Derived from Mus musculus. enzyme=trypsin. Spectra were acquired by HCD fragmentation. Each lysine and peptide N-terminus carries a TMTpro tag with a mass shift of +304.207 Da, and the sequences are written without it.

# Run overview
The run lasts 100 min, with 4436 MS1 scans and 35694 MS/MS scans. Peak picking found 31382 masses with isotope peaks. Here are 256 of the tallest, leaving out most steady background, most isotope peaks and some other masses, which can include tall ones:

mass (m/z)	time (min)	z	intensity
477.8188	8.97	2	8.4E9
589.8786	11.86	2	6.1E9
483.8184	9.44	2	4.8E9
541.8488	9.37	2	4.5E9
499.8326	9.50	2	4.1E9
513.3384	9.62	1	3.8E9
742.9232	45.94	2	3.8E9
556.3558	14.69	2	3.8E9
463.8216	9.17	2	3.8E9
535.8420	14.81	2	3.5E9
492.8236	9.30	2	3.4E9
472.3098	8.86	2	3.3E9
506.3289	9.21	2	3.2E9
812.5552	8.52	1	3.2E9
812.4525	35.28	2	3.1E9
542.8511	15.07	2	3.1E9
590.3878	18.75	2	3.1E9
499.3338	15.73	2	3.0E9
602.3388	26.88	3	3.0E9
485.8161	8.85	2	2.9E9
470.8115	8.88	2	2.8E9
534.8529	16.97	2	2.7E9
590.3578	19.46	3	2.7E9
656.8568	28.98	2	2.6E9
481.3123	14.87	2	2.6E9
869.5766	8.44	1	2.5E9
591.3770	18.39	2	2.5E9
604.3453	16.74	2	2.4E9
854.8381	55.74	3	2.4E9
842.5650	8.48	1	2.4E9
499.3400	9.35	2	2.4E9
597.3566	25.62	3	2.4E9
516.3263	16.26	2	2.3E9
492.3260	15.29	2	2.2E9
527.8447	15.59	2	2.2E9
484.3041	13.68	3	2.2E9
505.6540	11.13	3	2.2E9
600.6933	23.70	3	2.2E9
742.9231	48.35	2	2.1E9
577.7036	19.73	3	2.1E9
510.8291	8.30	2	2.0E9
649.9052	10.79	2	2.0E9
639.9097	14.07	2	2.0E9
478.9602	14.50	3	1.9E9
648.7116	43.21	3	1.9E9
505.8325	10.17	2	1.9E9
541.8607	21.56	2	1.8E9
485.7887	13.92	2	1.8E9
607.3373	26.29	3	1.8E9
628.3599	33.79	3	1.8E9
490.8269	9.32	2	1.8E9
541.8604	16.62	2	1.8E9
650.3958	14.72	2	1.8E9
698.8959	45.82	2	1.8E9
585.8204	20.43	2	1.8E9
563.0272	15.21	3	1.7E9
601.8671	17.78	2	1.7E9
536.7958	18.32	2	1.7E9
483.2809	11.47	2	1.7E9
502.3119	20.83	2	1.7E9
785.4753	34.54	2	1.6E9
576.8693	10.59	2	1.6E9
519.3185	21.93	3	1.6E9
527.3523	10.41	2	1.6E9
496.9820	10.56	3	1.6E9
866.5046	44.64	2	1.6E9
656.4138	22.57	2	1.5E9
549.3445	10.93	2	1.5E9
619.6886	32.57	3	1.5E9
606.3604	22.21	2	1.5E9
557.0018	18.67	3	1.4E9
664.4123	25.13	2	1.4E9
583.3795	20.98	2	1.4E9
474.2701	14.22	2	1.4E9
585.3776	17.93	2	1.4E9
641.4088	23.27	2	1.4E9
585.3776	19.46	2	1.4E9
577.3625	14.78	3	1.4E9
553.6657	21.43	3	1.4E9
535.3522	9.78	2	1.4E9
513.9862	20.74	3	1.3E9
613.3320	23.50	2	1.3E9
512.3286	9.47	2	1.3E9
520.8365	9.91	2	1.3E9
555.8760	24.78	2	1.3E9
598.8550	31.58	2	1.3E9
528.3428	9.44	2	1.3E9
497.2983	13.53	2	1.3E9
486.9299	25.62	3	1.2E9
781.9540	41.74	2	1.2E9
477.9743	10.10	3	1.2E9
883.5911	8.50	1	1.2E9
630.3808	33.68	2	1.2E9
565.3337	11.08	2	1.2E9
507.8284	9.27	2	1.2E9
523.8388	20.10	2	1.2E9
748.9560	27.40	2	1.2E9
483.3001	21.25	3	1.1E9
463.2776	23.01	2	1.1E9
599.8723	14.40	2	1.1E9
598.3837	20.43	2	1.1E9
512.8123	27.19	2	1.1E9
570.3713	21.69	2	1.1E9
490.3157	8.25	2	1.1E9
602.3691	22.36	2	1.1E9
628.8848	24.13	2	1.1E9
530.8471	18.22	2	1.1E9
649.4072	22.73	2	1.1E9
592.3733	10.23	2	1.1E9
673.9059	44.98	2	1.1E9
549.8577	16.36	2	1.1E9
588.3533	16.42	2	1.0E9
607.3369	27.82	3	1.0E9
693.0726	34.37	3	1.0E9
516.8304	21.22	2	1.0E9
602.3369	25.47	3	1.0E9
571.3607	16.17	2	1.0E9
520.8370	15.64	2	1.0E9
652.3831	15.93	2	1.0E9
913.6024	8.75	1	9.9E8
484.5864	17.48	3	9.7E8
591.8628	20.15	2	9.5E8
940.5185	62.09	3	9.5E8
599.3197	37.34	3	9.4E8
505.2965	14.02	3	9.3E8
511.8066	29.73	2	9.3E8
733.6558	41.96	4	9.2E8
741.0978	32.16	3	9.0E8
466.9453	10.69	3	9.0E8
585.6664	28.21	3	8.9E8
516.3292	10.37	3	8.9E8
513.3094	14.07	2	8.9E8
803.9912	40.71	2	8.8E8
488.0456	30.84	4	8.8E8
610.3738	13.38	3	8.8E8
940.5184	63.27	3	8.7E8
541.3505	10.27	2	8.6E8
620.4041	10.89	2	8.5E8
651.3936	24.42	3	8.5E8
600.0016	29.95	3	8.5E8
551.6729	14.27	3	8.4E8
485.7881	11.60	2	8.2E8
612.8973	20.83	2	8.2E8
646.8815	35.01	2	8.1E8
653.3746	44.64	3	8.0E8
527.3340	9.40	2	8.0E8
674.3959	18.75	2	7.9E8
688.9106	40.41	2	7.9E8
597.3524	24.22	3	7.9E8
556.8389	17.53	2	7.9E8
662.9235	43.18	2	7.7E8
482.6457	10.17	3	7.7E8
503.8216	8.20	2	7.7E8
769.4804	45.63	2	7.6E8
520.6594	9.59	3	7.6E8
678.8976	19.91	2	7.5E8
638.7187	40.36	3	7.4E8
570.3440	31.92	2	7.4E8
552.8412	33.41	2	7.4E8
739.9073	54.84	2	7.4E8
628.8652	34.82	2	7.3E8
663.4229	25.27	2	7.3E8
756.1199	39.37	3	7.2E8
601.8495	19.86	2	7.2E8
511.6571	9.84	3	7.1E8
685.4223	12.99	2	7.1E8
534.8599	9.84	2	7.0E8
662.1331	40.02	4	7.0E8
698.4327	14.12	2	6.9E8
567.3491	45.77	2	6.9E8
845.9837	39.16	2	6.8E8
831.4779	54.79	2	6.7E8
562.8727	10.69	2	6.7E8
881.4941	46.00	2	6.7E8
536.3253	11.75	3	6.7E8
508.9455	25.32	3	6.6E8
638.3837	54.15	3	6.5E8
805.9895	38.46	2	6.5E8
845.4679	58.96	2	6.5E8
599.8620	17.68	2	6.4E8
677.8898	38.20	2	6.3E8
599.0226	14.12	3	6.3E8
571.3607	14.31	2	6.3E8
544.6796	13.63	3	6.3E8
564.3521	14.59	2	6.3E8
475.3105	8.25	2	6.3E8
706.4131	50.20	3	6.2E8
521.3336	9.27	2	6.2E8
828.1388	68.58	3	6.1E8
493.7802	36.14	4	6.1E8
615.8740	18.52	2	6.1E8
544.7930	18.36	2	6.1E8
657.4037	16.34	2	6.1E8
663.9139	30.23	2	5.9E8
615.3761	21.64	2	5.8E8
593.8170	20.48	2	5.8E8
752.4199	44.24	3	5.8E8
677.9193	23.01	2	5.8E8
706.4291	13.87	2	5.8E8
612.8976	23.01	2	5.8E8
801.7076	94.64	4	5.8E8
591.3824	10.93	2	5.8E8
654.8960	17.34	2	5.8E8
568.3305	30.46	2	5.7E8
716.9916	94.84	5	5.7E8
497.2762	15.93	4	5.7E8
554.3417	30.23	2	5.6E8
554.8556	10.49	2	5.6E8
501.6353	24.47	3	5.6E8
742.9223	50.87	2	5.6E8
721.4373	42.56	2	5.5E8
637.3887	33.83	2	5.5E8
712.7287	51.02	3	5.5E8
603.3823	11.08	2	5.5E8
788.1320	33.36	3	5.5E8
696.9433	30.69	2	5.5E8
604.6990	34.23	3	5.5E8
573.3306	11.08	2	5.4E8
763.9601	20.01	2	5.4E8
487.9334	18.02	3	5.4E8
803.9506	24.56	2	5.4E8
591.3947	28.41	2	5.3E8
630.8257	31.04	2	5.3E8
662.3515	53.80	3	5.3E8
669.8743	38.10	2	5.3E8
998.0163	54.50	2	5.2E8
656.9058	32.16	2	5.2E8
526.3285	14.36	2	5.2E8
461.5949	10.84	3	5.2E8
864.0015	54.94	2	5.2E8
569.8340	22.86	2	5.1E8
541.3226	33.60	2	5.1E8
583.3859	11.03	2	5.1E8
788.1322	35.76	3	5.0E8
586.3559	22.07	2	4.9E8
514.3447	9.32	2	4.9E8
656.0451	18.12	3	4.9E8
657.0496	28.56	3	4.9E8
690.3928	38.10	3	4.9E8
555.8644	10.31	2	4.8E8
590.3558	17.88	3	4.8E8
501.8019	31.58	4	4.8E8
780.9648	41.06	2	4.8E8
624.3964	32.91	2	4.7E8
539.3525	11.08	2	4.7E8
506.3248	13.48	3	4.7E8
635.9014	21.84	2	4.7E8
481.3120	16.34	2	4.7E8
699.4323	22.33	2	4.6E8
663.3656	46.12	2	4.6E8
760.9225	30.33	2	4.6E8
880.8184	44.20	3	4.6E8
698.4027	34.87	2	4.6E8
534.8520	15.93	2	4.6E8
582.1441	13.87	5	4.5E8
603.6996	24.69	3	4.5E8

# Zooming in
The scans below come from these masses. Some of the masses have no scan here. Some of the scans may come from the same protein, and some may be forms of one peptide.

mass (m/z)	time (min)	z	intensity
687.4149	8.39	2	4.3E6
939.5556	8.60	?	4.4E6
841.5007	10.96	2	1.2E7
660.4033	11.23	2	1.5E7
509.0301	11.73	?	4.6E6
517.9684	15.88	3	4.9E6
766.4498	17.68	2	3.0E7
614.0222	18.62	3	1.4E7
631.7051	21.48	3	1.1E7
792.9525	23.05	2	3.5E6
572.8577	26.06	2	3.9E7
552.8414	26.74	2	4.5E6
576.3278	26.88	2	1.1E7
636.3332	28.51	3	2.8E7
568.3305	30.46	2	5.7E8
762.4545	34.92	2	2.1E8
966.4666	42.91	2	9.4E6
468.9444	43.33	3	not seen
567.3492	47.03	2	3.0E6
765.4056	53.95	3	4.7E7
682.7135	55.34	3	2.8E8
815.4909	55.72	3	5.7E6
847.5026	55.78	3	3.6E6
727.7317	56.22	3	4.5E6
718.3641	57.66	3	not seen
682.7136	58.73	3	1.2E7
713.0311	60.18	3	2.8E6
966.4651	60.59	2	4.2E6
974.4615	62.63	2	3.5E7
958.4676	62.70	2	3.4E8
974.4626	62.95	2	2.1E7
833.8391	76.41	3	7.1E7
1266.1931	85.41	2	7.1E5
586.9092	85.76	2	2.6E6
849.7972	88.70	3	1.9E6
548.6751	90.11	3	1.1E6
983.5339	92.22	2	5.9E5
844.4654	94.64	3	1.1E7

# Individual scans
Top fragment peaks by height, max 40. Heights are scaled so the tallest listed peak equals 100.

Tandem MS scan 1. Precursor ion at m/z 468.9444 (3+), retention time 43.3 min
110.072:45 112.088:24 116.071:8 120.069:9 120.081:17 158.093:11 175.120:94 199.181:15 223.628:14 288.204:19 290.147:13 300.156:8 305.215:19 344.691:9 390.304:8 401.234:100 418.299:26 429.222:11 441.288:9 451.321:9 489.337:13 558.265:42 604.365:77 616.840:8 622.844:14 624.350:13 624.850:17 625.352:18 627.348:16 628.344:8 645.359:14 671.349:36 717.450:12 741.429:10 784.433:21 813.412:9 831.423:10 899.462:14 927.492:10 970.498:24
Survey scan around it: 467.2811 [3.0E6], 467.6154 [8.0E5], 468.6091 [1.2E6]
Best match: LADLIERDR - very high
From: Aldehyde dehydrogenase, mitochondrial (Aldh2, P47738)
Labelled peaks: 112.09 [immonium R-NH3]; 158.09 [y1-NH3]; 175.12 [y1]; 223.63 [y3++]; 290.15 [y2]; 300.16 [int ADL]; 305.22 [whole tag]; 344.69 [y5++]; 390.30 [a1]; 401.23 [y6++]; 418.30 [b1]; 429.22 [y3-NH3]; 489.34 [b2]; 558.27 [y4-NH3]; 604.37 [b3]; 671.35 [y5-NH3]; 717.45 [b4]; 784.43 [y6-NH3]; 899.46 [y7-NH3]; 970.50 [y8-NH3]

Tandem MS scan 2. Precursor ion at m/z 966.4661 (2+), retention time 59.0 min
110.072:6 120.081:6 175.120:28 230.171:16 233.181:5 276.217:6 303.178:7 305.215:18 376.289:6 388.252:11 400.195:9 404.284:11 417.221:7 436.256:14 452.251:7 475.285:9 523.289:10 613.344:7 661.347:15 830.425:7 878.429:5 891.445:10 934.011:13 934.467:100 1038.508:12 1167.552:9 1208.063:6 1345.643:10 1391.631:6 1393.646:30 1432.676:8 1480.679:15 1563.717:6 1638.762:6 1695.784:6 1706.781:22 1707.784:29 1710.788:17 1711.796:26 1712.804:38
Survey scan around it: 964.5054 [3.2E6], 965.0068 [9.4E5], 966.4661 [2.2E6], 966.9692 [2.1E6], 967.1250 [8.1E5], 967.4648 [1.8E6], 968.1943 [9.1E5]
Best match: M(+15.99)SPEEFTEIMNQR - very high
From: Hydroxymethylglutaryl-CoA synthase, mitochondrial (Hmgcs2, P54869)
Labelled peaks: 120.08 [immonium F]; 175.12 [y1]; 303.18 [y2]; 305.22 [whole tag]; 400.20 [y3-NH3]; 417.22 [y3]; 452.25 [b1]; 475.29 [b2-CH4SO]; 661.35 [y5]; 830.43 [b5-CH4SO]; 891.45 [y7]; 934.47 [precursor-CH4SO++]; 1038.51 [y8]; 1167.55 [y9]; 1393.65 [y11]; 1480.68 [y12]

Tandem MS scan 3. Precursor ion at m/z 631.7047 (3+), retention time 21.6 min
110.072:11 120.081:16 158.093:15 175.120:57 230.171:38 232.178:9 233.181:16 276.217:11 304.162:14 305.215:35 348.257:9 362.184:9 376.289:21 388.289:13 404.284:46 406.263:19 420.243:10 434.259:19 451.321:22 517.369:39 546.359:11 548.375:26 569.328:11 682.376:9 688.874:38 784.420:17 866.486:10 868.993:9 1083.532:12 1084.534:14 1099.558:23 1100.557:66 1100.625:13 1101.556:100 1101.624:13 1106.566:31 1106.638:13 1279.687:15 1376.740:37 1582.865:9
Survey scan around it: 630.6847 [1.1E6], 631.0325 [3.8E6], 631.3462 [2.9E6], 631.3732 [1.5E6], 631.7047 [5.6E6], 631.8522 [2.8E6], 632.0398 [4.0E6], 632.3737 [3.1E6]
Best match: VLPPSTEKEER - very high
From: Uncharacterized protein KIAA1671 (Kiaa1671, Q8BRV5)
Labelled peaks: 158.09 [y1-NH3]; 175.12 [y1]; 304.16 [y2]; 305.22 [whole tag]; 376.29 [a1]; 404.28 [b1]; 517.37 [b2]; 688.87 [y9++]; 1279.69 [y8]; 1376.74 [y9]

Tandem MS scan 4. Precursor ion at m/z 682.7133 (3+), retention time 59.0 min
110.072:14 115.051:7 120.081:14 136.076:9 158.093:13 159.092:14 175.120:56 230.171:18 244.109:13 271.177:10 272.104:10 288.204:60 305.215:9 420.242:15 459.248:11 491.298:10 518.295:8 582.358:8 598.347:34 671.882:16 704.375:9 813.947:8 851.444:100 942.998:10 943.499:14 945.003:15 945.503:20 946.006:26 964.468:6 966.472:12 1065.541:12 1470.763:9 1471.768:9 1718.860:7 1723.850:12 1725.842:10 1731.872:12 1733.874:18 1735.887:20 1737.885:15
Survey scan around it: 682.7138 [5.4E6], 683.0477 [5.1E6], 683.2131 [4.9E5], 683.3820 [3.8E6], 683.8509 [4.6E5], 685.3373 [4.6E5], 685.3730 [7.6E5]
Best match: DKEVDFWTELR - very high
From: Liver carboxylesterase 1 (Ces1, Q8VCC2)
Labelled peaks: 120.08 [immonium F]; 158.09 [y1-NH3]; 159.09 [immonium W]; 175.12 [y1]; 271.18 [y2-NH3]; 288.20 [y2]; 305.22 [whole tag]; 420.24 [b1]; 491.30 [b3++]; 518.30 [y4]; 598.35 [b5++]; 671.88 [b6++]; 704.38 [y5]; 813.95 [y10++]; 851.44 [y6]; 966.47 [y7]; 1065.54 [y8]

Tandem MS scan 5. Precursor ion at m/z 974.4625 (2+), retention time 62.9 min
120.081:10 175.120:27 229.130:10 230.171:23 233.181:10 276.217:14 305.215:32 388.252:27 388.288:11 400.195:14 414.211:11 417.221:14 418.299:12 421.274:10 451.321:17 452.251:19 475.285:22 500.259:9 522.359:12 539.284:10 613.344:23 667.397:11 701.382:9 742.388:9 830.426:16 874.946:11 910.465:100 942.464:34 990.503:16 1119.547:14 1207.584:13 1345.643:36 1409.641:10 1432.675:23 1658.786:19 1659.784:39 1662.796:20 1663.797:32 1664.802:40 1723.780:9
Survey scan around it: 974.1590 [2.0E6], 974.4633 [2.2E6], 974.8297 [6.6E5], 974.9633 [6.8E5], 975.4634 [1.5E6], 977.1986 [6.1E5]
Against scan 2, this peptide measures about 15.99 Da heavier. The peaks in common include that scan's b1, y1 and y3. Moved by the same mass: that scan's y11 to 1409.64.
Best match: M(+15.99)SPEEFTEIM(+15.99)NQR - high
From: Hydroxymethylglutaryl-CoA synthase, mitochondrial (Hmgcs2, P54869)
Labelled peaks: 120.08 [immonium F]; 175.12 [y1]; 305.22 [whole tag]; 400.20 [y3-NH3]; 417.22 [y3]; 452.25 [b1]; 475.29 [b2-CH4SO]; 500.26 [y4-CH4SO]; 539.28 [b2]; 613.34 [y5-CH4SO]; 701.38 [b4-CH4SO]; 742.39 [y6-CH4SO]; 830.43 [b5-CH4SO]; 942.46 [precursor-CH4SO++]; 990.50 [y8-CH4SO]; 1119.55 [y9-CH4SO]; 1207.58 [b8-CH4SO]; 1345.64 [y11-CH4SO]; 1409.64 [y11]; 1432.68 [y12-CH4SO]

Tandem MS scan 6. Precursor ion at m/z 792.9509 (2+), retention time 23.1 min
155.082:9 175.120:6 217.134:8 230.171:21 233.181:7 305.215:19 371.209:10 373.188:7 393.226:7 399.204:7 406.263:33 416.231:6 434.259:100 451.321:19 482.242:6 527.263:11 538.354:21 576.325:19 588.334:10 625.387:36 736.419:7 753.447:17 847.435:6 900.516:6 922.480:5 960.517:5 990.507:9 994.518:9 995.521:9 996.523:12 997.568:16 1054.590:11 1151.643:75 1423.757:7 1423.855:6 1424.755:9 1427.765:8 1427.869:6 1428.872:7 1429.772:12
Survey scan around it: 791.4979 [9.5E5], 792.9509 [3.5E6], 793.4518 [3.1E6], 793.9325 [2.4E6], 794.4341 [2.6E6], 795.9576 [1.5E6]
Best match: EPGPFQSSK - very high
From: Vacuolar protein-sorting-associated protein 36 (Vps36, Q91XD6)
Labelled peaks: 155.08 [int PG]; 305.22 [whole tag]; 373.19 [int PFQ]; 399.20 [int PGPF]; 406.26 [a1]; 434.26 [b1]; 451.32 [y1]; 527.26 [int PGPFQ]; 538.35 [y2]; 576.33 [y8++]; 588.33 [b3]; 625.39 [y3]; 736.42 [y4-NH3]; 753.45 [y4]; 900.52 [y5]; 960.52 [b6]; 997.57 [y6]; 1054.59 [y7]; 1151.64 [y8]

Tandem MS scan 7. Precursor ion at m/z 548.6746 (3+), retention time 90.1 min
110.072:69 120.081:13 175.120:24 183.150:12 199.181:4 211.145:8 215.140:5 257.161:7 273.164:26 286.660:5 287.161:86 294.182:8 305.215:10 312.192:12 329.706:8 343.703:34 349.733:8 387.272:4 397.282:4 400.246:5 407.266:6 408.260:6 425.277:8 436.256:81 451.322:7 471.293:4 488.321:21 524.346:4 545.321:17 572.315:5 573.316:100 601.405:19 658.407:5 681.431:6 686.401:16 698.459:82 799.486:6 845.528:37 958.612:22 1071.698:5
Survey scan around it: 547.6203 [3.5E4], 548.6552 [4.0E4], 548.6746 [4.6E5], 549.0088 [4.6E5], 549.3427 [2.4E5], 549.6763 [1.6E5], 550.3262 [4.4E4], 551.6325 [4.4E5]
Best match: MHLLFPLTLVR - very high
From: Transmembrane protein 59 (Tmem59, Q9QY73)
Labelled peaks: 110.07 [immonium H]; 120.08 [immonium F]; 175.12 [y1]; 183.15 [int PL-CO]; 211.15 [int PL]; 215.14 [int LT]; 257.16 [y2-NH3]; 287.16 [b2++]; 294.18 [int PLT-H2O]; 305.22 [whole tag]; 312.19 [int PLT]; 343.70 [b3++]; 349.73 [y6++]; 387.27 [y3]; 400.25 [b4++]; 408.26 [a1]; 425.28 [int PLTL]; 436.26 [b1]; 471.29 [y4-NH3]; 488.32 [y4]; 524.35 [int PLTLV]; 545.32 [a2]; 573.32 [b2]; 601.41 [y5]; 658.41 [a3]; 681.43 [y6-NH3]; 686.40 [b3]; 698.46 [y6]; 799.49 [b4]; 845.53 [y7]; 958.61 [y8]; 1071.70 [y9]

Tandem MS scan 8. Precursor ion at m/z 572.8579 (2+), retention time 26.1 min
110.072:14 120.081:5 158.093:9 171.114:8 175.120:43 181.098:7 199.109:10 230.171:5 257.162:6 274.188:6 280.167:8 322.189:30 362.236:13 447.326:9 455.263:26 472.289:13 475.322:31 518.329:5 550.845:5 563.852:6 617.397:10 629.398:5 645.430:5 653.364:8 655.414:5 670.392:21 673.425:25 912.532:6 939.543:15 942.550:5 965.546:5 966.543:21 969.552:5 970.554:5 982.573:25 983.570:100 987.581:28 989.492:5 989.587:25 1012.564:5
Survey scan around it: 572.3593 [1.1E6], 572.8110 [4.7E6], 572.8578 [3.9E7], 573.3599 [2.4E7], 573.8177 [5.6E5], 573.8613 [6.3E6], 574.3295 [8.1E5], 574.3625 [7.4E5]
Best match: GLPTPTVR - very high
From: Basal cell adhesion molecule (Bcam, Q9R069)
Labelled peaks: 158.09 [y1-NH3]; 175.12 [y1]; 257.16 [y2-NH3]; 274.19 [y2]; 362.24 [b1]; 447.33 [a2]; 455.26 [y4-NH3]; 472.29 [y4]; 475.32 [b2]; 563.85 [precursor-H2O++]; 645.43 [a4]; 653.36 [y6-NH3]; 655.41 [b4-H2O]; 670.39 [y6]; 673.43 [b4]

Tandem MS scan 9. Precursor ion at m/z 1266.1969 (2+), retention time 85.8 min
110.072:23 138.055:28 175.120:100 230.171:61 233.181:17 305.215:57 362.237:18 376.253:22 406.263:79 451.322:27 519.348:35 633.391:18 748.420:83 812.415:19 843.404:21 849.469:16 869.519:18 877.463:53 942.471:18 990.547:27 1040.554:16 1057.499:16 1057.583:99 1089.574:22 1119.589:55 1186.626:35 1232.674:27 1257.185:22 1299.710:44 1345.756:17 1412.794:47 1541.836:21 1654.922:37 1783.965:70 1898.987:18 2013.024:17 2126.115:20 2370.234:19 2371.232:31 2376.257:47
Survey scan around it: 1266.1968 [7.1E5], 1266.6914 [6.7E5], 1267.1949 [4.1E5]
Best match: TLNDELEIIEGMKFDR - very high
From: 60 kDa heat shock protein, mitochondrial (Hspd1, P63038)
Labelled peaks: 175.12 [y1]; 305.22 [whole tag]; 406.26 [b1]; 519.35 [b2]; 633.39 [b3]; 748.42 [b4]; 849.47 [a5]; 869.52 [y4]; 877.46 [b5]; 990.55 [b6]; 1040.55 [y6-NH3]; 1057.58 [y6]; 1119.59 [b7]; 1186.63 [y7]; 1232.67 [b8]; 1257.19 [precursor-H2O++]; 1299.71 [y8]; 1345.76 [b9]; 1412.79 [y9]; 1541.84 [y10]; 1654.92 [y11]; 1783.97 [y12]; 1898.99 [y13]; 2013.02 [y14]; 2126.12 [y15]

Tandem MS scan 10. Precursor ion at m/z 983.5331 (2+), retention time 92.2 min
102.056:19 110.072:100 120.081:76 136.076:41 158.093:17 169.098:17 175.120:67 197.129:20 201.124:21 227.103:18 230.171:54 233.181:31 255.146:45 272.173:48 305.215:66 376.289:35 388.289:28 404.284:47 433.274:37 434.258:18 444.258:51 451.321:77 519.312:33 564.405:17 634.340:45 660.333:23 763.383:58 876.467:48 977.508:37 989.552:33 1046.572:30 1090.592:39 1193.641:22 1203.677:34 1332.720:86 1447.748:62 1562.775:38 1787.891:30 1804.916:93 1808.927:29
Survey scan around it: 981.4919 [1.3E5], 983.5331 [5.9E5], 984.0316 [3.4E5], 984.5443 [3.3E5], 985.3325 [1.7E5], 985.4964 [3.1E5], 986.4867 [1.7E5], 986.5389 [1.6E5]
Best match: VDDEILGFISEATPR - very high
From: Lamina-associated polypeptide 2, isoforms alpha/zeta (Tmpo, Q61033)
Labelled peaks: 102.06 [immonium E]; 120.08 [immonium F]; 158.09 [y1-NH3]; 175.12 [y1]; 201.12 [int IS]; 255.15 [y2-NH3]; 272.17 [y2]; 305.22 [whole tag]; 376.29 [a1]; 404.28 [b1]; 444.26 [y4]; 519.31 [b2]; 634.34 [b3]; 660.33 [y6]; 763.38 [b4]; 876.47 [b5]; 977.51 [y9]; 989.55 [b6]; 1046.57 [b7]; 1090.59 [y10]; 1193.64 [b8]; 1203.68 [y11]; 1332.72 [y12]; 1447.75 [y13]; 1562.78 [y14]

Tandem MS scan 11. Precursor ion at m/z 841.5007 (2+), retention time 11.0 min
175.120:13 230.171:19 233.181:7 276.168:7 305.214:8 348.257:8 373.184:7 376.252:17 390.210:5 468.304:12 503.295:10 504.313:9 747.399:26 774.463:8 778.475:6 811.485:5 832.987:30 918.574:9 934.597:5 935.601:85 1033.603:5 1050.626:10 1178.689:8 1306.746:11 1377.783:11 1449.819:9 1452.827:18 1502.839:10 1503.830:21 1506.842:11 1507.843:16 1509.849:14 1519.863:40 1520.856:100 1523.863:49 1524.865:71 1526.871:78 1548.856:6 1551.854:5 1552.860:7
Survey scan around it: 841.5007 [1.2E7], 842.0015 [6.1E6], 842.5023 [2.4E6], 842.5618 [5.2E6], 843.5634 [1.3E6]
Best match: AQQDKLNTR - very high
From: Spectrin beta chain, non-erythrocytic 1 (Sptbn1, Q62261)
Labelled peaks: 175.12 [y1]; 276.17 [y2]; 305.21 [whole tag]; 348.26 [a1]; 373.18 [y3-NH3]; 376.25 [b1]; 390.21 [y3]; 468.30 [y5++]; 503.30 [y4]; 504.31 [b2]; 747.40 [b4]; 832.99 [precursor-NH3++]; 918.57 [y5-NH3]; 935.60 [y5]; 1033.60 [y6-NH3]; 1050.63 [y6]; 1178.69 [y7]; 1306.75 [y8]

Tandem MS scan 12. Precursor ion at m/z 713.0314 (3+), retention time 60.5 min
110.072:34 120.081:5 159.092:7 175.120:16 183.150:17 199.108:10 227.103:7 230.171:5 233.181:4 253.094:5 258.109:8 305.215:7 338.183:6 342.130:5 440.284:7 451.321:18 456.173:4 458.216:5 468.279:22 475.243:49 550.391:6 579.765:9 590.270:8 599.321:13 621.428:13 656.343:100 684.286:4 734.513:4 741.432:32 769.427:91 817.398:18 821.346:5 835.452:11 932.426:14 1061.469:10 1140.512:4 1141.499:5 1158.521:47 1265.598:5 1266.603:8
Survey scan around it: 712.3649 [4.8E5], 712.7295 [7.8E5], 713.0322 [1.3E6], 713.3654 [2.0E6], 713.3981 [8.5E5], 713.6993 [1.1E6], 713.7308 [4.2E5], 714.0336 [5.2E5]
Best match: YMGLPIPEDNLDHYR - very high
From: Dipeptidyl peptidase 4 (Dpp4, P28843)
Labelled peaks: 110.07 [immonium H]; 175.12 [y1]; 199.11 [int PE-CO]; 227.10 [int PE]; 253.09 [int DH]; 305.22 [whole tag]; 338.18 [y2]; 342.13 [int PED]; 440.28 [a1]; 456.17 [int PEDN]; 458.22 [y3-NH3]; 468.28 [b1]; 475.24 [y3]; 579.77 [y9++]; 590.27 [y4]; 599.32 [b2]; 656.34 [b3]; 684.29 [int PEDNLD]; 741.43 [a4]; 769.43 [b4]; 817.40 [y6]; 932.43 [y7]; 1061.47 [y8]; 1140.51 [y9-H2O]; 1141.50 [y9-NH3]; 1158.52 [y9]
Apparently also in the isolation window: SLTNDWEDHLAVK (3+, m/z 712.73): 451.32 [y1]; 550.39 [y2]; 621.43 [y3]; 734.51 [y4]; 835.45 [b5]; 1265.60 [b8]

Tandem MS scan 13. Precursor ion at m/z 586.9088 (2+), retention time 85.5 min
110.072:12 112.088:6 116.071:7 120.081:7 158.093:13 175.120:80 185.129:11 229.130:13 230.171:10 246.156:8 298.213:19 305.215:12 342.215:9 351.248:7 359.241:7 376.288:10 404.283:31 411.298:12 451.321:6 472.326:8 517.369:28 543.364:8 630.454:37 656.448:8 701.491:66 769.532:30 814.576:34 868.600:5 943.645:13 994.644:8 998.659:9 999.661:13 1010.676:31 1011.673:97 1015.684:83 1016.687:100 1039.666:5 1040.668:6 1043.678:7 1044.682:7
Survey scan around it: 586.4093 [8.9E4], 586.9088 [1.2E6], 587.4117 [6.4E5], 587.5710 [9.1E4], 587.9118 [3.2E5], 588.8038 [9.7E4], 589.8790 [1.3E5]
Best match: VLIALLAR - very high
From: Procollagen galactosyltransferase 1 (Colgalt1, Q8K297)
Labelled peaks: 112.09 [immonium R-NH3]; 158.09 [y1-NH3]; 175.12 [y1]; 185.13 [int IA]; 229.13 [y2-NH3]; 246.16 [y2]; 298.21 [int LIA]; 305.22 [whole tag]; 342.22 [y3-NH3]; 359.24 [y3]; 376.29 [a1]; 404.28 [b1]; 411.30 [int LIAL]; 472.33 [y4]; 517.37 [b2]; 543.36 [y5]; 630.45 [b3]; 656.45 [y6]; 701.49 [b4]; 769.53 [y7]; 814.58 [b5]

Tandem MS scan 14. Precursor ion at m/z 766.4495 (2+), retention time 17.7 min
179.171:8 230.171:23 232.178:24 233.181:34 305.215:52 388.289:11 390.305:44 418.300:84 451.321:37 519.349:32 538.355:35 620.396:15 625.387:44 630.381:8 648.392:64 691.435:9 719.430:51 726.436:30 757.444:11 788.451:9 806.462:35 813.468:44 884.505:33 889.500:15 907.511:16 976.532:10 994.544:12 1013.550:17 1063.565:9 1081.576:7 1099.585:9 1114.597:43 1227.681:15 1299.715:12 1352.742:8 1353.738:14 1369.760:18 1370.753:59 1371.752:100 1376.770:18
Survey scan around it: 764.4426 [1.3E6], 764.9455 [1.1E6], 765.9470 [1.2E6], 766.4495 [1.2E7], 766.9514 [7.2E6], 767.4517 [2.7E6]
Best match: LTEASTSSK - very high
From: Calmin (Clmn, Q8C5W0)
Labelled peaks: 305.22 [whole tag]; 390.31 [a1]; 418.30 [b1]; 451.32 [y1]; 519.35 [b2]; 538.36 [y2]; 620.40 [a3]; 625.39 [y3]; 630.38 [b3-H2O]; 648.39 [b3]; 691.44 [a4]; 719.43 [b4]; 726.44 [y4]; 757.44 [precursor-H2O++]; 788.45 [b5-H2O]; 806.46 [b5]; 813.47 [y5]; 884.51 [y6]; 889.50 [b6-H2O]; 907.51 [b6]; 976.53 [b7-H2O]; 994.54 [b7]; 1013.55 [y7]; 1063.57 [b8-H2O]; 1081.58 [b8]; 1114.60 [y8]

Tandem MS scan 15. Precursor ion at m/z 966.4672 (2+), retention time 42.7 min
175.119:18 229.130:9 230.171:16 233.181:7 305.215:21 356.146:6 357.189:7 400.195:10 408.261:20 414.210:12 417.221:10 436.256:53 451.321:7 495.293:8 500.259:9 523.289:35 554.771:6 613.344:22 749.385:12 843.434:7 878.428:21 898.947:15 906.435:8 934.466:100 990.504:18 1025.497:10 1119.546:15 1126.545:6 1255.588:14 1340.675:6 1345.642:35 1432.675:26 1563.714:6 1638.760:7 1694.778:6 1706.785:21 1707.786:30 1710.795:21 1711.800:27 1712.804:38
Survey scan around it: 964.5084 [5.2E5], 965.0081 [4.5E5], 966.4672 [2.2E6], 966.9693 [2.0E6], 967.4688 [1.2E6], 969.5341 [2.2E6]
Relative to scan 5, this peptide measures about 15.99 Da lighter. Recurring here: scan 5's y1 and y3. Moved by the same mass: scan 5's b1 to 436.26, b2 to 523.29.
Best match: MSPEEFTEIM(+15.99)NQR - very high
From: Hydroxymethylglutaryl-CoA synthase, mitochondrial (Hmgcs2, P54869)
Labelled peaks: 175.12 [y1]; 305.22 [whole tag]; 356.15 [int PEE]; 400.20 [y3-NH3]; 408.26 [a1]; 417.22 [y3]; 436.26 [b1]; 495.29 [a2]; 500.26 [y4-CH4SO]; 523.29 [b2]; 613.34 [y5-CH4SO]; 749.39 [b4]; 843.43 [y7-CH4SO]; 878.43 [b5]; 934.47 [precursor-CH4SO++]; 990.50 [y8-CH4SO]; 1025.50 [b6]; 1119.55 [y9-CH4SO]; 1126.55 [b7]; 1255.59 [b8]; 1345.64 [y11-CH4SO]; 1432.68 [y12-CH4SO]

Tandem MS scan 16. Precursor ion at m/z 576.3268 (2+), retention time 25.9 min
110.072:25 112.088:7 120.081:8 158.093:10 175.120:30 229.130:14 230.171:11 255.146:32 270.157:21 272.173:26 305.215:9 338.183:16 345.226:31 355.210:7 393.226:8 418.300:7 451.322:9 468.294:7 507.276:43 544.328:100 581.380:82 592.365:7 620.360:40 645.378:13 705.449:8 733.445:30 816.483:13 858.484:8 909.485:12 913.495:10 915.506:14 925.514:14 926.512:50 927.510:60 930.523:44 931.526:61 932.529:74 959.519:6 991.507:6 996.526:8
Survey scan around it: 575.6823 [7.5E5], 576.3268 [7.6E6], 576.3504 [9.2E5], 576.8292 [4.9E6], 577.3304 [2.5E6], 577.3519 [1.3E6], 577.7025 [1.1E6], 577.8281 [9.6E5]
Best match: SDLLM(+15.99)PR - very high
From: Alcohol dehydrogenase 1 (Adh1, P00329)
Labelled peaks: 112.09 [immonium R-NH3]; 158.09 [y1-NH3]; 175.12 [y1]; 255.15 [y2-NH3]; 272.17 [y2]; 305.22 [whole tag]; 355.21 [y3-CH4SO]; 468.29 [y4-CH4SO]; 507.28 [b2]; 544.33 [precursor-CH4SO++]; 581.38 [y5-CH4SO]; 592.37 [a3]; 620.36 [b3]; 645.38 [y5]; 705.45 [a4]; 733.45 [b4]; 816.48 [b5-CH4SO]; 959.52 [b6-H2O]

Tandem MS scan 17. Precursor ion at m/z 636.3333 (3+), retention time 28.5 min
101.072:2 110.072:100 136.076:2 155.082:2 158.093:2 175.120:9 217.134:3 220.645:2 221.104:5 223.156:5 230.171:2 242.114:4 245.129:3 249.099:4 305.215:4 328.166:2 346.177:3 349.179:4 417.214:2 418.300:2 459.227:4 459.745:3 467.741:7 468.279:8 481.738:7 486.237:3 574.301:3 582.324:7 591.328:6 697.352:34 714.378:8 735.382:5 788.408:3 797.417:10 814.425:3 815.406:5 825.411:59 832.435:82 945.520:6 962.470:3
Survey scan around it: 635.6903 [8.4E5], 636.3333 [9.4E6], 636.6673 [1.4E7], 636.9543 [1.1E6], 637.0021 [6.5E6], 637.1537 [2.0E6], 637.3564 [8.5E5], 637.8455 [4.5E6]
Best match: YNDQHIPGSPFTAR - very high
From: Filamin-A (Flna, Q8BTM8)
Labelled peaks: 101.07 [immonium Q]; 110.07 [immonium H]; 136.08 [immonium Y]; 155.08 [int PG]; 158.09 [y1-NH3]; 175.12 [y1]; 217.13 [int PF-CO]; 242.11 [int PGS]; 245.13 [int PF]; 305.22 [whole tag]; 328.17 [int PFT-H2O]; 346.18 [int PFT]; 417.21 [int PFTA]; 468.28 [b1]; 481.74 [b5++]; 486.24 [int PGSPF]; 574.30 [y5-NH3]; 582.32 [b2]; 591.33 [y5]; 697.35 [b3]; 735.38 [y7]; 797.42 [a4]; 814.43 [y8-H2O]; 815.41 [y8-NH3]; 825.41 [b4]; 832.44 [y8]; 945.52 [y9]; 962.47 [b5]

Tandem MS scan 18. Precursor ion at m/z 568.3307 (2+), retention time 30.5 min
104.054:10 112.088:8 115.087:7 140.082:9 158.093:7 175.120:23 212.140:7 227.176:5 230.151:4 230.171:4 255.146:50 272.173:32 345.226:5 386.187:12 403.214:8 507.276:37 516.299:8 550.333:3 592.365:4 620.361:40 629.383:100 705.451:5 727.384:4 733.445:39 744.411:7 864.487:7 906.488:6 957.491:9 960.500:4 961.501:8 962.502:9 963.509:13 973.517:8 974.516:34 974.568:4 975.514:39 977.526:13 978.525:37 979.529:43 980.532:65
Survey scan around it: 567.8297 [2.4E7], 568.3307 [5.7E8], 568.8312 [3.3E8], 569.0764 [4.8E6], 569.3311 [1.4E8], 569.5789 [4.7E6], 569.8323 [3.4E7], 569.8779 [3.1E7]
Against scan 16, this peptide measures about 15.99 Da lighter. Shared peaks include scan 16's b2, b3, b4, y1 and y2. Shifted by that mass: scan 16's y5 to 629.38.
Best match: SDLLMPR - very high
From: Alcohol dehydrogenase 1 (Adh1, P00329)
Labelled peaks: 104.05 [immonium M]; 112.09 [immonium R-NH3]; 158.09 [y1-NH3]; 175.12 [y1]; 227.18 [int LL]; 255.15 [y2-NH3]; 272.17 [y2]; 386.19 [y3-NH3]; 403.21 [y3]; 507.28 [b2]; 516.30 [y4]; 592.37 [a3]; 620.36 [b3]; 629.38 [y5]; 705.45 [a4]; 727.38 [y6-NH3]; 733.45 [b4]; 744.41 [y6]; 864.49 [b5]

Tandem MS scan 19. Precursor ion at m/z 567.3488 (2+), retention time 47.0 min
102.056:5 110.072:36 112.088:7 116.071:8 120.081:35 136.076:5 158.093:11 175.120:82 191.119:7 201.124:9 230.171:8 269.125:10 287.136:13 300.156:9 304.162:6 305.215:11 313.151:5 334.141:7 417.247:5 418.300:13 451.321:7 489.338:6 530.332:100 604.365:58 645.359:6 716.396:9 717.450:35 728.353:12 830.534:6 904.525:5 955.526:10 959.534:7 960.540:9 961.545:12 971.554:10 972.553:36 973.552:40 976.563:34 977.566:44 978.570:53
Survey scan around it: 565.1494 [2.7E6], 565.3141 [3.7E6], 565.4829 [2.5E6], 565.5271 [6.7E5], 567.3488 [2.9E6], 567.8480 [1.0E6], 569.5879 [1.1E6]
Relative to scan 1, the neutral mass is about 271.13 Da lighter. Shared peaks include that scan's b1, b2, b3, b4 and y1.
Best match: LADLIER - high
From: Aldehyde dehydrogenase, mitochondrial (Aldh2, P47738) (or a close relative)
Labelled peaks: 102.06 [immonium E]; 112.09 [immonium R-NH3]; 158.09 [y1-NH3]; 175.12 [y1]; 287.14 [y2-NH3]; 300.16 [int ADL]; 304.16 [y2]; 305.22 [whole tag]; 417.25 [y3]; 418.30 [b1]; 489.34 [b2]; 530.33 [y4]; 604.37 [b3]; 645.36 [y5]; 716.40 [y6]; 717.45 [b4]; 830.53 [b5]

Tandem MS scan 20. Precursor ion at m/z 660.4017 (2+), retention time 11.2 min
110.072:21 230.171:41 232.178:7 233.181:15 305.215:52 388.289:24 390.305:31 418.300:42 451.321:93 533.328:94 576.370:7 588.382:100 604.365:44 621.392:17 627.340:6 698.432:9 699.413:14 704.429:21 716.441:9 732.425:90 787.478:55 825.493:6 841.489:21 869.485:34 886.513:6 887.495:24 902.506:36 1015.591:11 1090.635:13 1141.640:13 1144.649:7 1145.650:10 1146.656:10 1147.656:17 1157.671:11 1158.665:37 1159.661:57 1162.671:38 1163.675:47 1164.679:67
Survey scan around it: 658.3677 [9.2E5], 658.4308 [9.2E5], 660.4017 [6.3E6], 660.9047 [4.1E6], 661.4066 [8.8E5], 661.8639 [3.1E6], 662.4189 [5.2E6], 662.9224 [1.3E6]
Best match: IDAAGHK - low; or DIAAGHK - very low
These differ by one swap of neighbours.
Labelled peaks for the leading candidate: 110.07 [immonium H]; 305.22 [whole tag]; 390.31 [a1]; 418.30 [b1]; 451.32 [y1]; 533.33 [b2]; 576.37 [a3]; 588.38 [y2]; 604.37 [b3]; 698.43 [y4-H2O]; 699.41 [y4-NH3]; 704.43 [a5]; 716.44 [y4]; 732.43 [b5]; 787.48 [y5]; 841.49 [a6]; 869.49 [b6]; 902.51 [y6]

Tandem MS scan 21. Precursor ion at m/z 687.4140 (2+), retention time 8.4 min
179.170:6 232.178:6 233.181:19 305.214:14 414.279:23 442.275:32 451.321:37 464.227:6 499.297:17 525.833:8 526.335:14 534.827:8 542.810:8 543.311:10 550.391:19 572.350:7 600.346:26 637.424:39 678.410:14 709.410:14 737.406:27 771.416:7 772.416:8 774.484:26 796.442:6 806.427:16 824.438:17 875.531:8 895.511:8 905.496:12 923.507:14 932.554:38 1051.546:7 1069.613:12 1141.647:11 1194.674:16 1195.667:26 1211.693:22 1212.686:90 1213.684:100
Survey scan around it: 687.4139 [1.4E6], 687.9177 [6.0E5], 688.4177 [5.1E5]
Best match: HGTHSVK - very high
From: Tubulointerstitial nephritis antigen-like (Tinagl1, Q99JR5)
Labelled peaks: 305.21 [whole tag]; 414.28 [a1]; 442.28 [b1]; 451.32 [y1]; 499.30 [b2]; 550.39 [y2]; 572.35 [a3]; 600.35 [b3]; 637.42 [y3]; 678.41 [precursor-H2O++]; 709.41 [a4]; 737.41 [b4]; 774.48 [y4]; 796.44 [a5]; 806.43 [b5-H2O]; 824.44 [b5]; 875.53 [y5]; 895.51 [a6]; 905.50 [b6-H2O]; 923.51 [b6]; 932.55 [y6]

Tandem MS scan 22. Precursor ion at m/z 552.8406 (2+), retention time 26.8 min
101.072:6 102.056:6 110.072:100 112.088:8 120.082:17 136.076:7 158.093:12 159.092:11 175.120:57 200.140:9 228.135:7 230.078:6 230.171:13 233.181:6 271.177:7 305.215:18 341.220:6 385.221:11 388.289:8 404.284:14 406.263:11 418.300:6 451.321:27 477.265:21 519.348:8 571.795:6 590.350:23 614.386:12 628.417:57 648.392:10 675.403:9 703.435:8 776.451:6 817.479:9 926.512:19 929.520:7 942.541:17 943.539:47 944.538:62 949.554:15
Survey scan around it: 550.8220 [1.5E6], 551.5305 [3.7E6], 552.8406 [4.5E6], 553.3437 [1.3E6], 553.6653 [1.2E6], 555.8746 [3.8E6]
Best match: GDLINLR - high
From: Ecto-ADP-ribosyltransferase 4 (Art4, Q9CRA0)
Labelled peaks: 112.09 [immonium R-NH3]; 158.09 [y1-NH3]; 175.12 [y1]; 271.18 [y2-NH3]; 305.22 [whole tag]; 341.22 [int LIN]; 385.22 [y3-NH3]; 477.27 [b2]; 590.35 [b3]; 628.42 [y5]; 703.44 [b4]; 817.48 [b5]

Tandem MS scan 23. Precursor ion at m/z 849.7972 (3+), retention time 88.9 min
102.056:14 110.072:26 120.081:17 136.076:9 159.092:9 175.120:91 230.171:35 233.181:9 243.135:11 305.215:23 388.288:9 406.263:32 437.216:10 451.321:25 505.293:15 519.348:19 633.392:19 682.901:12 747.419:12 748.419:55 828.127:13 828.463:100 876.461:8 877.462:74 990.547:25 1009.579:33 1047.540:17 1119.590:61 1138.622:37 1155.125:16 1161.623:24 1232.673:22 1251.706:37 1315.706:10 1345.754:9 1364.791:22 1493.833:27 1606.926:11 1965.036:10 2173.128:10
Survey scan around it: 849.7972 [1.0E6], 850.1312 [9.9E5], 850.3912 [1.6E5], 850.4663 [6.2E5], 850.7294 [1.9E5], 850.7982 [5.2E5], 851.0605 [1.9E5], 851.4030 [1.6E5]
Against scan 9, the neutral mass is about 15.99 Da heavier. Recurring here: that scan's b3, b4, b5, b6, b7, b8, b9 and y1. Shifted by that mass: that scan's y8 to 1315.71.
Best match: TLNDELEIIEGM(+15.99)KFDR - very high
From: 60 kDa heat shock protein, mitochondrial (Hspd1, P63038)
Labelled peaks: 102.06 [immonium E]; 120.08 [immonium F]; 175.12 [y1]; 243.14 [int EL]; 305.22 [whole tag]; 406.26 [b1]; 437.22 [y3]; 519.35 [b2]; 633.39 [b3]; 748.42 [b4]; 828.46 [precursor-CH4SO+++]; 877.46 [b5]; 990.55 [b6]; 1009.58 [y6-CH4SO]; 1119.59 [b7]; 1138.62 [y7-CH4SO]; 1232.67 [b8]; 1251.71 [y8-CH4SO]; 1315.71 [y8]; 1345.75 [b9]; 1364.79 [y9-CH4SO]; 1493.83 [y10-CH4SO]; 1606.93 [y11-CH4SO]; 1965.04 [y14-CH4SO]

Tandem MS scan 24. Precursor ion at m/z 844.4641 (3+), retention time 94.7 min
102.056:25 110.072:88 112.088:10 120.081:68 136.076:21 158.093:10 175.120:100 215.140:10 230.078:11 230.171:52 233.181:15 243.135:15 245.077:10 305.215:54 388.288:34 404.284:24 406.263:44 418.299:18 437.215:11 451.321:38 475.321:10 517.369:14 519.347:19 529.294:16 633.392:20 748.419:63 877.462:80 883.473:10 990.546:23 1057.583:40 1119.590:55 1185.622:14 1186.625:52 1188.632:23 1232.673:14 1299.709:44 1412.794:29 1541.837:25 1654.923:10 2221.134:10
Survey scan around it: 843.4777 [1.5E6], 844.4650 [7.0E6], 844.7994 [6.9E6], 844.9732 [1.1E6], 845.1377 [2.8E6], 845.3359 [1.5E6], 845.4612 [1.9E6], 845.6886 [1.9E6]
Same neutral mass as scan 9, at another charge, but 9 min later. The peaks in common include that scan's b8, y1, y6, y7, y8, y9, y10 and y11.
Best match: TLNDELEIIEGMKFDR - very high
From: 60 kDa heat shock protein, mitochondrial (Hspd1, P63038)
Labelled peaks: 102.06 [immonium E]; 112.09 [immonium R-NH3]; 120.08 [immonium F]; 158.09 [y1-NH3]; 175.12 [y1]; 215.14 [int EL-CO]; 230.08 [int ND]; 243.14 [int EL]; 245.08 [int DE]; 305.22 [whole tag]; 406.26 [b1]; 437.22 [y3]; 519.35 [b2]; 529.29 [y6++]; 633.39 [b3]; 748.42 [b4]; 877.46 [b5]; 883.47 [y12-H2O++]; 990.55 [b6]; 1057.58 [y6]; 1119.59 [b7]; 1186.63 [y7]; 1232.67 [b8]; 1299.71 [y8]; 1412.79 [y9]; 1541.84 [y10]; 1654.92 [y11]

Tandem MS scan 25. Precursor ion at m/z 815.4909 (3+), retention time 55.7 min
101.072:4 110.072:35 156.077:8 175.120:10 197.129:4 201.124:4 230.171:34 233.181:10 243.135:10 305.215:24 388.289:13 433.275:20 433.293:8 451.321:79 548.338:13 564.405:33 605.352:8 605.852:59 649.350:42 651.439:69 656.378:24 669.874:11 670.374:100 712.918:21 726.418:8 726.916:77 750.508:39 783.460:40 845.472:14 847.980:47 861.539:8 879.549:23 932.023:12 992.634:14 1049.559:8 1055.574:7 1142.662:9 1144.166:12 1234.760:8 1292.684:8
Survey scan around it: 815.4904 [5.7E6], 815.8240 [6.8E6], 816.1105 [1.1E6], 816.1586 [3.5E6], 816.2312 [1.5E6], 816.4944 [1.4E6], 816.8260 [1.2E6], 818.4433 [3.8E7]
Best match: QKTEDELLEVSLK - very high
From: Liver carboxylesterase 1 (Ces1, Q8VCC2)
Labelled peaks: 101.07 [immonium Q]; 201.12 [int SL]; 243.14 [int EL]; 305.22 [whole tag]; 433.28 [b1]; 433.29 [b2++]; 451.32 [y1]; 548.34 [b4++]; 564.41 [y2]; 605.85 [b5++]; 651.44 [y3]; 670.37 [b6++]; 726.92 [b7++]; 750.51 [y4]; 783.46 [b8++]; 847.98 [b9++]; 861.54 [y5-H2O]; 879.55 [y5]; 932.02 [b11-H2O++]; 992.63 [y6]; 1234.76 [y8]

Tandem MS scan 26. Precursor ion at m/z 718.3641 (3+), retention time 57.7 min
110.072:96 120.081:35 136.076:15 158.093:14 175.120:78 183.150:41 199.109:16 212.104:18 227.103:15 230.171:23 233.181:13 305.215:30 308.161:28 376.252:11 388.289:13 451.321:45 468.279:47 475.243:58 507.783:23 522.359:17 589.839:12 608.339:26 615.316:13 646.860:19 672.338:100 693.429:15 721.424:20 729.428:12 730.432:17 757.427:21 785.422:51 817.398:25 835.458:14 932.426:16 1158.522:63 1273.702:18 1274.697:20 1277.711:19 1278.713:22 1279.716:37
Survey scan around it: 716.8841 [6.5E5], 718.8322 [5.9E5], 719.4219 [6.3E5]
Relative to scan 12, the neutral mass is about 16.00 Da heavier. Shared peaks include scan 12's b1, y1, y3, y6, y7 and y9. Moved by the same mass: scan 12's b2 to 615.32, b3 to 672.34, b4 to 785.42.
Best match: YM(+15.99)GLPIPEDNLDHYR - very high
From: Dipeptidyl peptidase 4 (Dpp4, P28843)
Labelled peaks: 110.07 [immonium H]; 136.08 [immonium Y]; 158.09 [y1-NH3]; 175.12 [y1]; 199.11 [int PE-CO]; 227.10 [int PE]; 305.22 [whole tag]; 468.28 [b1]; 475.24 [y3]; 608.34 [b3-CH4SO]; 615.32 [b2]; 672.34 [b3]; 721.42 [b4-CH4SO]; 757.43 [a4]; 785.42 [b4]; 817.40 [y6]; 932.43 [y7]; 1158.52 [y9]

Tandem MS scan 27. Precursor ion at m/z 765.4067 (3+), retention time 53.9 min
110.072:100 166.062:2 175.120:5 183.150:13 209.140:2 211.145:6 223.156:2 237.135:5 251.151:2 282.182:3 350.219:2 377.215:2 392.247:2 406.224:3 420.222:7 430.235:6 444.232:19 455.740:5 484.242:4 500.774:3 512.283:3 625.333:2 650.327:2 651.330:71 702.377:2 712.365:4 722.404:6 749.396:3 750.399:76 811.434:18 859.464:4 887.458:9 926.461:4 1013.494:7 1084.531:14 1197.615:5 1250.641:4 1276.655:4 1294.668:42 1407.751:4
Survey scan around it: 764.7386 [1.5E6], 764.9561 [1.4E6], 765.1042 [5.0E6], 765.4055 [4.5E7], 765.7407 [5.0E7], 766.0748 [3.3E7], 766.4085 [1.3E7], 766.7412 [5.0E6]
Best match: SSGDVHLPIASDVSTFTTR - very high
From: Phosphatidylinositol-binding clathrin assembly protein (Picalm, Q7M6Y3)
Labelled peaks: 110.07 [immonium H]; 175.12 [y1]; 183.15 [int LP-CO]; 209.14 [int VH-CO]; 211.15 [int LP]; 223.16 [int HL-CO]; 237.14 [int VH]; 251.15 [int HL]; 282.18 [int PIA]; 350.22 [int VHL]; 377.22 [y3]; 392.25 [b1]; 406.22 [y7++]; 444.23 [b6++]; 484.24 [int PIASD]; 500.77 [b7++]; 625.33 [y5]; 651.33 [b4]; 712.37 [y6]; 722.40 [a5]; 750.40 [b5]; 811.43 [y7]; 859.46 [a6]; 887.46 [b6]; 926.46 [y8]; 1013.49 [y9]; 1084.53 [y10]; 1197.62 [y11]; 1276.66 [y12-H2O]; 1294.67 [y12]; 1407.75 [y13]

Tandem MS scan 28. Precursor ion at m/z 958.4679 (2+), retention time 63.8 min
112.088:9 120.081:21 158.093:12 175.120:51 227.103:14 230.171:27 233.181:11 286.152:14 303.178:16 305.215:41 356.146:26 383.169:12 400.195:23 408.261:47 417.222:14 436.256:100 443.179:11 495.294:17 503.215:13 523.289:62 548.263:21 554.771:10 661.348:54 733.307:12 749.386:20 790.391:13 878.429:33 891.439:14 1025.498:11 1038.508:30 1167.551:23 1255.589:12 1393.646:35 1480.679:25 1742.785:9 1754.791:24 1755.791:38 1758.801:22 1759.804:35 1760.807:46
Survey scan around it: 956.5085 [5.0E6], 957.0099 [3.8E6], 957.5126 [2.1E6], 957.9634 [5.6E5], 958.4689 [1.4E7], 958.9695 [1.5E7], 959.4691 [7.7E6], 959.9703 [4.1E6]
Against scan 2, this peptide measures about 16.00 Da lighter. Shared peaks include scan 2's y2, y3, y5, y7, y8, y9, y11 and y12. Shifted by that mass: that scan's b1 to 436.26.
Best match: MSPEEFTEIMNQR - very high
From: Hydroxymethylglutaryl-CoA synthase, mitochondrial (Hmgcs2, P54869)
Labelled peaks: 112.09 [immonium R-NH3]; 120.08 [immonium F]; 158.09 [y1-NH3]; 175.12 [y1]; 227.10 [int PE]; 286.15 [y2-NH3]; 303.18 [y2]; 305.22 [whole tag]; 356.15 [int PEE]; 400.20 [y3-NH3]; 408.26 [a1]; 417.22 [y3]; 436.26 [b1]; 443.18 [int SPEE]; 495.29 [a2]; 503.22 [int PEEF]; 523.29 [b2]; 548.26 [y4]; 661.35 [y5]; 733.31 [int PEEFTE]; 749.39 [b4]; 790.39 [y6]; 878.43 [b5]; 891.44 [y7]; 1025.50 [b6]; 1038.51 [y8]; 1167.55 [y9]; 1255.59 [b8]; 1393.65 [y11]; 1480.68 [y12]

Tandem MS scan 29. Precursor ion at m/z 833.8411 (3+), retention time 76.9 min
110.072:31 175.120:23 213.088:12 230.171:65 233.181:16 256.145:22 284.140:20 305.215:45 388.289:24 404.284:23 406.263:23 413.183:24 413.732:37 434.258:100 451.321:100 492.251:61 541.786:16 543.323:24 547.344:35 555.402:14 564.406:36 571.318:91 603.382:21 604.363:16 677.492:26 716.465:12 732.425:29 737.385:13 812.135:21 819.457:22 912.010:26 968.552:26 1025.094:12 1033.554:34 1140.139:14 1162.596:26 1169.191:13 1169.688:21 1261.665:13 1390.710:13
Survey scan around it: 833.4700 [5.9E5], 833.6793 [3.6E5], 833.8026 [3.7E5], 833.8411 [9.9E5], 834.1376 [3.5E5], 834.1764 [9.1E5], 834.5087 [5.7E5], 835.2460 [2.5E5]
Best match: EIGQSVDEVEKLIK - very high
From: Spectrin beta chain, non-erythrocytic 1 (Sptbn1, Q62261)
Labelled peaks: 305.22 [whole tag]; 406.26 [a1]; 434.26 [b1]; 451.32 [y1]; 547.34 [b2]; 555.40 [y4++]; 564.41 [y2]; 604.36 [b3]; 677.49 [y3]; 732.43 [b4]; 819.46 [b5]; 912.01 [b11++]; 968.55 [b12++]; 1025.09 [b13++]; 1033.55 [b7]; 1162.60 [b8]; 1261.67 [b9]; 1390.71 [b10]

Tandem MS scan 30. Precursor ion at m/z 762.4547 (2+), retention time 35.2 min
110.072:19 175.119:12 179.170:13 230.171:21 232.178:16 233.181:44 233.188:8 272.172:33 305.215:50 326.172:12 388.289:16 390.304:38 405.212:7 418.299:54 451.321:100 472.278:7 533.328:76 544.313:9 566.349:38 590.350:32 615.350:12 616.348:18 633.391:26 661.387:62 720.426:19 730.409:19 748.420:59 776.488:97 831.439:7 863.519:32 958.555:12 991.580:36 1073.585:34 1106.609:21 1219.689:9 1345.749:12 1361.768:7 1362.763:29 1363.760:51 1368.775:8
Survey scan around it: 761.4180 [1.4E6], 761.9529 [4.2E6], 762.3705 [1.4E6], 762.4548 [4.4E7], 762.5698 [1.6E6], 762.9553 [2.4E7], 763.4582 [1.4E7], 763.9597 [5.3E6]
Best match: IDGASPLDK - very high
From: Alcohol dehydrogenase 1 (Adh1, P00329)
Labelled peaks: 305.22 [whole tag]; 326.17 [int PLD]; 390.30 [a1]; 418.30 [b1]; 451.32 [y1]; 533.33 [b2]; 566.35 [y2]; 590.35 [b3]; 633.39 [a4]; 661.39 [b4]; 720.43 [a5]; 730.41 [b5-H2O]; 748.42 [b5]; 776.49 [y4]; 863.52 [y5]; 958.56 [b7]; 991.58 [y7]; 1073.59 [b8]; 1106.61 [y8]

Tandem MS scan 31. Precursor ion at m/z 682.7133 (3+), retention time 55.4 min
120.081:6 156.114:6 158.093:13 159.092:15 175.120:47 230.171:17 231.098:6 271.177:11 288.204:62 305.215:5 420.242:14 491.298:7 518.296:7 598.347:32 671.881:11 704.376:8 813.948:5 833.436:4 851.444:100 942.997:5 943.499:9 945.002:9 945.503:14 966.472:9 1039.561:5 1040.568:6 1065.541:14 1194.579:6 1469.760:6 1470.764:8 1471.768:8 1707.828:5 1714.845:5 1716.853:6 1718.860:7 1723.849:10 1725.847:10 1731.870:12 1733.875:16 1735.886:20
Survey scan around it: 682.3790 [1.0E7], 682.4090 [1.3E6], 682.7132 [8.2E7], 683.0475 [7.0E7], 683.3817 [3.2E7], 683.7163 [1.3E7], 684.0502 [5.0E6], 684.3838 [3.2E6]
Same precursor as scan 4, but 4 min earlier. Recurring here: that scan's y1, y2, y4, y5, y6, y7, y8 and y10++.
Best match: DKEVDFWTELR - very high
From: Liver carboxylesterase 1 (Ces1, Q8VCC2)
Labelled peaks: 120.08 [immonium F]; 158.09 [y1-NH3]; 159.09 [immonium W]; 175.12 [y1]; 231.10 [int TE]; 271.18 [y2-NH3]; 288.20 [y2]; 305.22 [whole tag]; 420.24 [b1]; 491.30 [b3++]; 518.30 [y4]; 598.35 [b5++]; 671.88 [b6++]; 704.38 [y5]; 813.95 [y10++]; 833.44 [y6-H2O]; 851.44 [y6]; 966.47 [y7]; 1065.54 [y8]; 1194.58 [y9]

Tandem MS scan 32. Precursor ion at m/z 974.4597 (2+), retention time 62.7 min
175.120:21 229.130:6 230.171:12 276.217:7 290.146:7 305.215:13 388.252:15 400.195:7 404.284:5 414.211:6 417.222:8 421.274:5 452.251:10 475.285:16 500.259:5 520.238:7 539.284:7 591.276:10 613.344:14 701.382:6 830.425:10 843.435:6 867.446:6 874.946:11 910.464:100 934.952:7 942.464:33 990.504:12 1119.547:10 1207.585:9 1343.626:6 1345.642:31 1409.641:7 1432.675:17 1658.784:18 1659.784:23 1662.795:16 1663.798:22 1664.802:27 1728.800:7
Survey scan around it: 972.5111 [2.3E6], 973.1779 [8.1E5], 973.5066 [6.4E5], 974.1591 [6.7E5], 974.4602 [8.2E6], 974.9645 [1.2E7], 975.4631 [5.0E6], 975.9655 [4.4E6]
The same precursor as scan 5 and at about the same time. The peaks in common include that scan's b1, b2, y1, y3 and y11.
Best match: M(+15.99)SPEEFTEIM(+15.99)NQR - high
From: Hydroxymethylglutaryl-CoA synthase, mitochondrial (Hmgcs2, P54869)
Labelled peaks: 175.12 [y1]; 305.22 [whole tag]; 400.20 [y3-NH3]; 417.22 [y3]; 452.25 [b1]; 475.29 [b2-CH4SO]; 500.26 [y4-CH4SO]; 539.28 [b2]; 613.34 [y5-CH4SO]; 701.38 [b4-CH4SO]; 830.43 [b5-CH4SO]; 843.44 [y7-CH4SO]; 942.46 [precursor-CH4SO++]; 990.50 [y8-CH4SO]; 1119.55 [y9-CH4SO]; 1207.59 [b8-CH4SO]; 1345.64 [y11-CH4SO]; 1409.64 [y11]; 1432.68 [y12-CH4SO]

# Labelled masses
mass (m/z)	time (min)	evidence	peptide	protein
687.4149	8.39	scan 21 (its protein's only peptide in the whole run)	HGTHSVK	Tinagl1 (rests on one peptide)
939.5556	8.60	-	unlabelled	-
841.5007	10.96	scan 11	AQQDKLNTR	Sptbn1
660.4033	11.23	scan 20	IDAAGHK (uncertain)	-
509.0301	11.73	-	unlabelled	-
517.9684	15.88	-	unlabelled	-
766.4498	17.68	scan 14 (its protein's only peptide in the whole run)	LTEASTSSK	Clmn (rests on one peptide)
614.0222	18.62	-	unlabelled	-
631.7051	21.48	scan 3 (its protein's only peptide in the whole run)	VLPPSTEKEER	Kiaa1671 (rests on one peptide)
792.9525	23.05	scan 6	EPGPFQSSK	Vps36
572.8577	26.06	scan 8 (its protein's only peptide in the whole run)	GLPTPTVR	Bcam (rests on one peptide)
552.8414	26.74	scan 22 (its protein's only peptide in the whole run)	GDLINLR	Art4 (rests on one peptide)
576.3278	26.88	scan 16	SDLLM(+15.99)PR	Adh1
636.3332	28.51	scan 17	YNDQHIPGSPFTAR	Flna
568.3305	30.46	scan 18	SDLLMPR	Adh1
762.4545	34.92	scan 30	IDGASPLDK	Adh1
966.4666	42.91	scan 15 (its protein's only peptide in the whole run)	MSPEEFTEIM(+15.99)NQR	Hmgcs2 (rests on one peptide)
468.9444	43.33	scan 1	LADLIERDR	Aldh2
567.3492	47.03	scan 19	LADLIER	Aldh2 (or a close relative)
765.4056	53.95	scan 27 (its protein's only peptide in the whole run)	SSGDVHLPIASDVSTFTTR	Picalm (rests on one peptide)
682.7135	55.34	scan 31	DKEVDFWTELR	Ces1
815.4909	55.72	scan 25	QKTEDELLEVSLK	Ces1
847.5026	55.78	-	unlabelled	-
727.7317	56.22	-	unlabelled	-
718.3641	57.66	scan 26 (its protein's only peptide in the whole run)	YM(+15.99)GLPIPEDNLDHYR	Dpp4 (rests on one peptide)
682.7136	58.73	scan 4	DKEVDFWTELR	Ces1
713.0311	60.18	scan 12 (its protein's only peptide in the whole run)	YMGLPIPEDNLDHYR	Dpp4 (rests on one peptide)
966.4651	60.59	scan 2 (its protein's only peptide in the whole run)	M(+15.99)SPEEFTEIMNQR	Hmgcs2 (rests on one peptide)
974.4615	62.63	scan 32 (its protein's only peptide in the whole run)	M(+15.99)SPEEFTEIM(+15.99)NQR	Hmgcs2 (rests on one peptide)
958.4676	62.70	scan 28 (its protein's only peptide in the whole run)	MSPEEFTEIMNQR	Hmgcs2 (rests on one peptide)
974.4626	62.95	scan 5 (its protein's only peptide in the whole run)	M(+15.99)SPEEFTEIM(+15.99)NQR	Hmgcs2 (rests on one peptide)
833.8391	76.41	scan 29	EIGQSVDEVEKLIK	Sptbn1
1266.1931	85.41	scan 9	TLNDELEIIEGMKFDR	Hspd1
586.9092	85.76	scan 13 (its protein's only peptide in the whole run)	VLIALLAR	Colgalt1 (rests on one peptide)
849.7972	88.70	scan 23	TLNDELEIIEGM(+15.99)KFDR	Hspd1
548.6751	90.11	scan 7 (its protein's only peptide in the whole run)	MHLLFPLTLVR	Tmem59 (rests on one peptide)
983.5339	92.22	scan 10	VDDEILGFISEATPR	Tmpo
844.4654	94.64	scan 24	TLNDELEIIEGMKFDR	Hspd1

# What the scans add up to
- Scans 1 and 19: 2 peptides of Aldehyde dehydrogenase, mitochondrial (Aldh2, P47738). These scans cover residues 110-118 of its 519 residues. 1 of the peptides could also come from a close relative.
- Scans 4, 25 and 31: 2 peptides of Liver carboxylesterase 1 (Ces1, Q8VCC2). These scans cover residues 287-299 and 539-549 of its 565 residues.
- Scans 11 and 29: 2 peptides of Spectrin beta chain, non-erythrocytic 1 (Sptbn1, Q62261). These scans cover residues 928-936 and 2044-2057 of its 2363 residues.
- Scans 16, 18 and 30: 2 peptides of Alcohol dehydrogenase 1 (Adh1, P00329). These scans cover residues 115-121 and 161-169 of its 375 residues.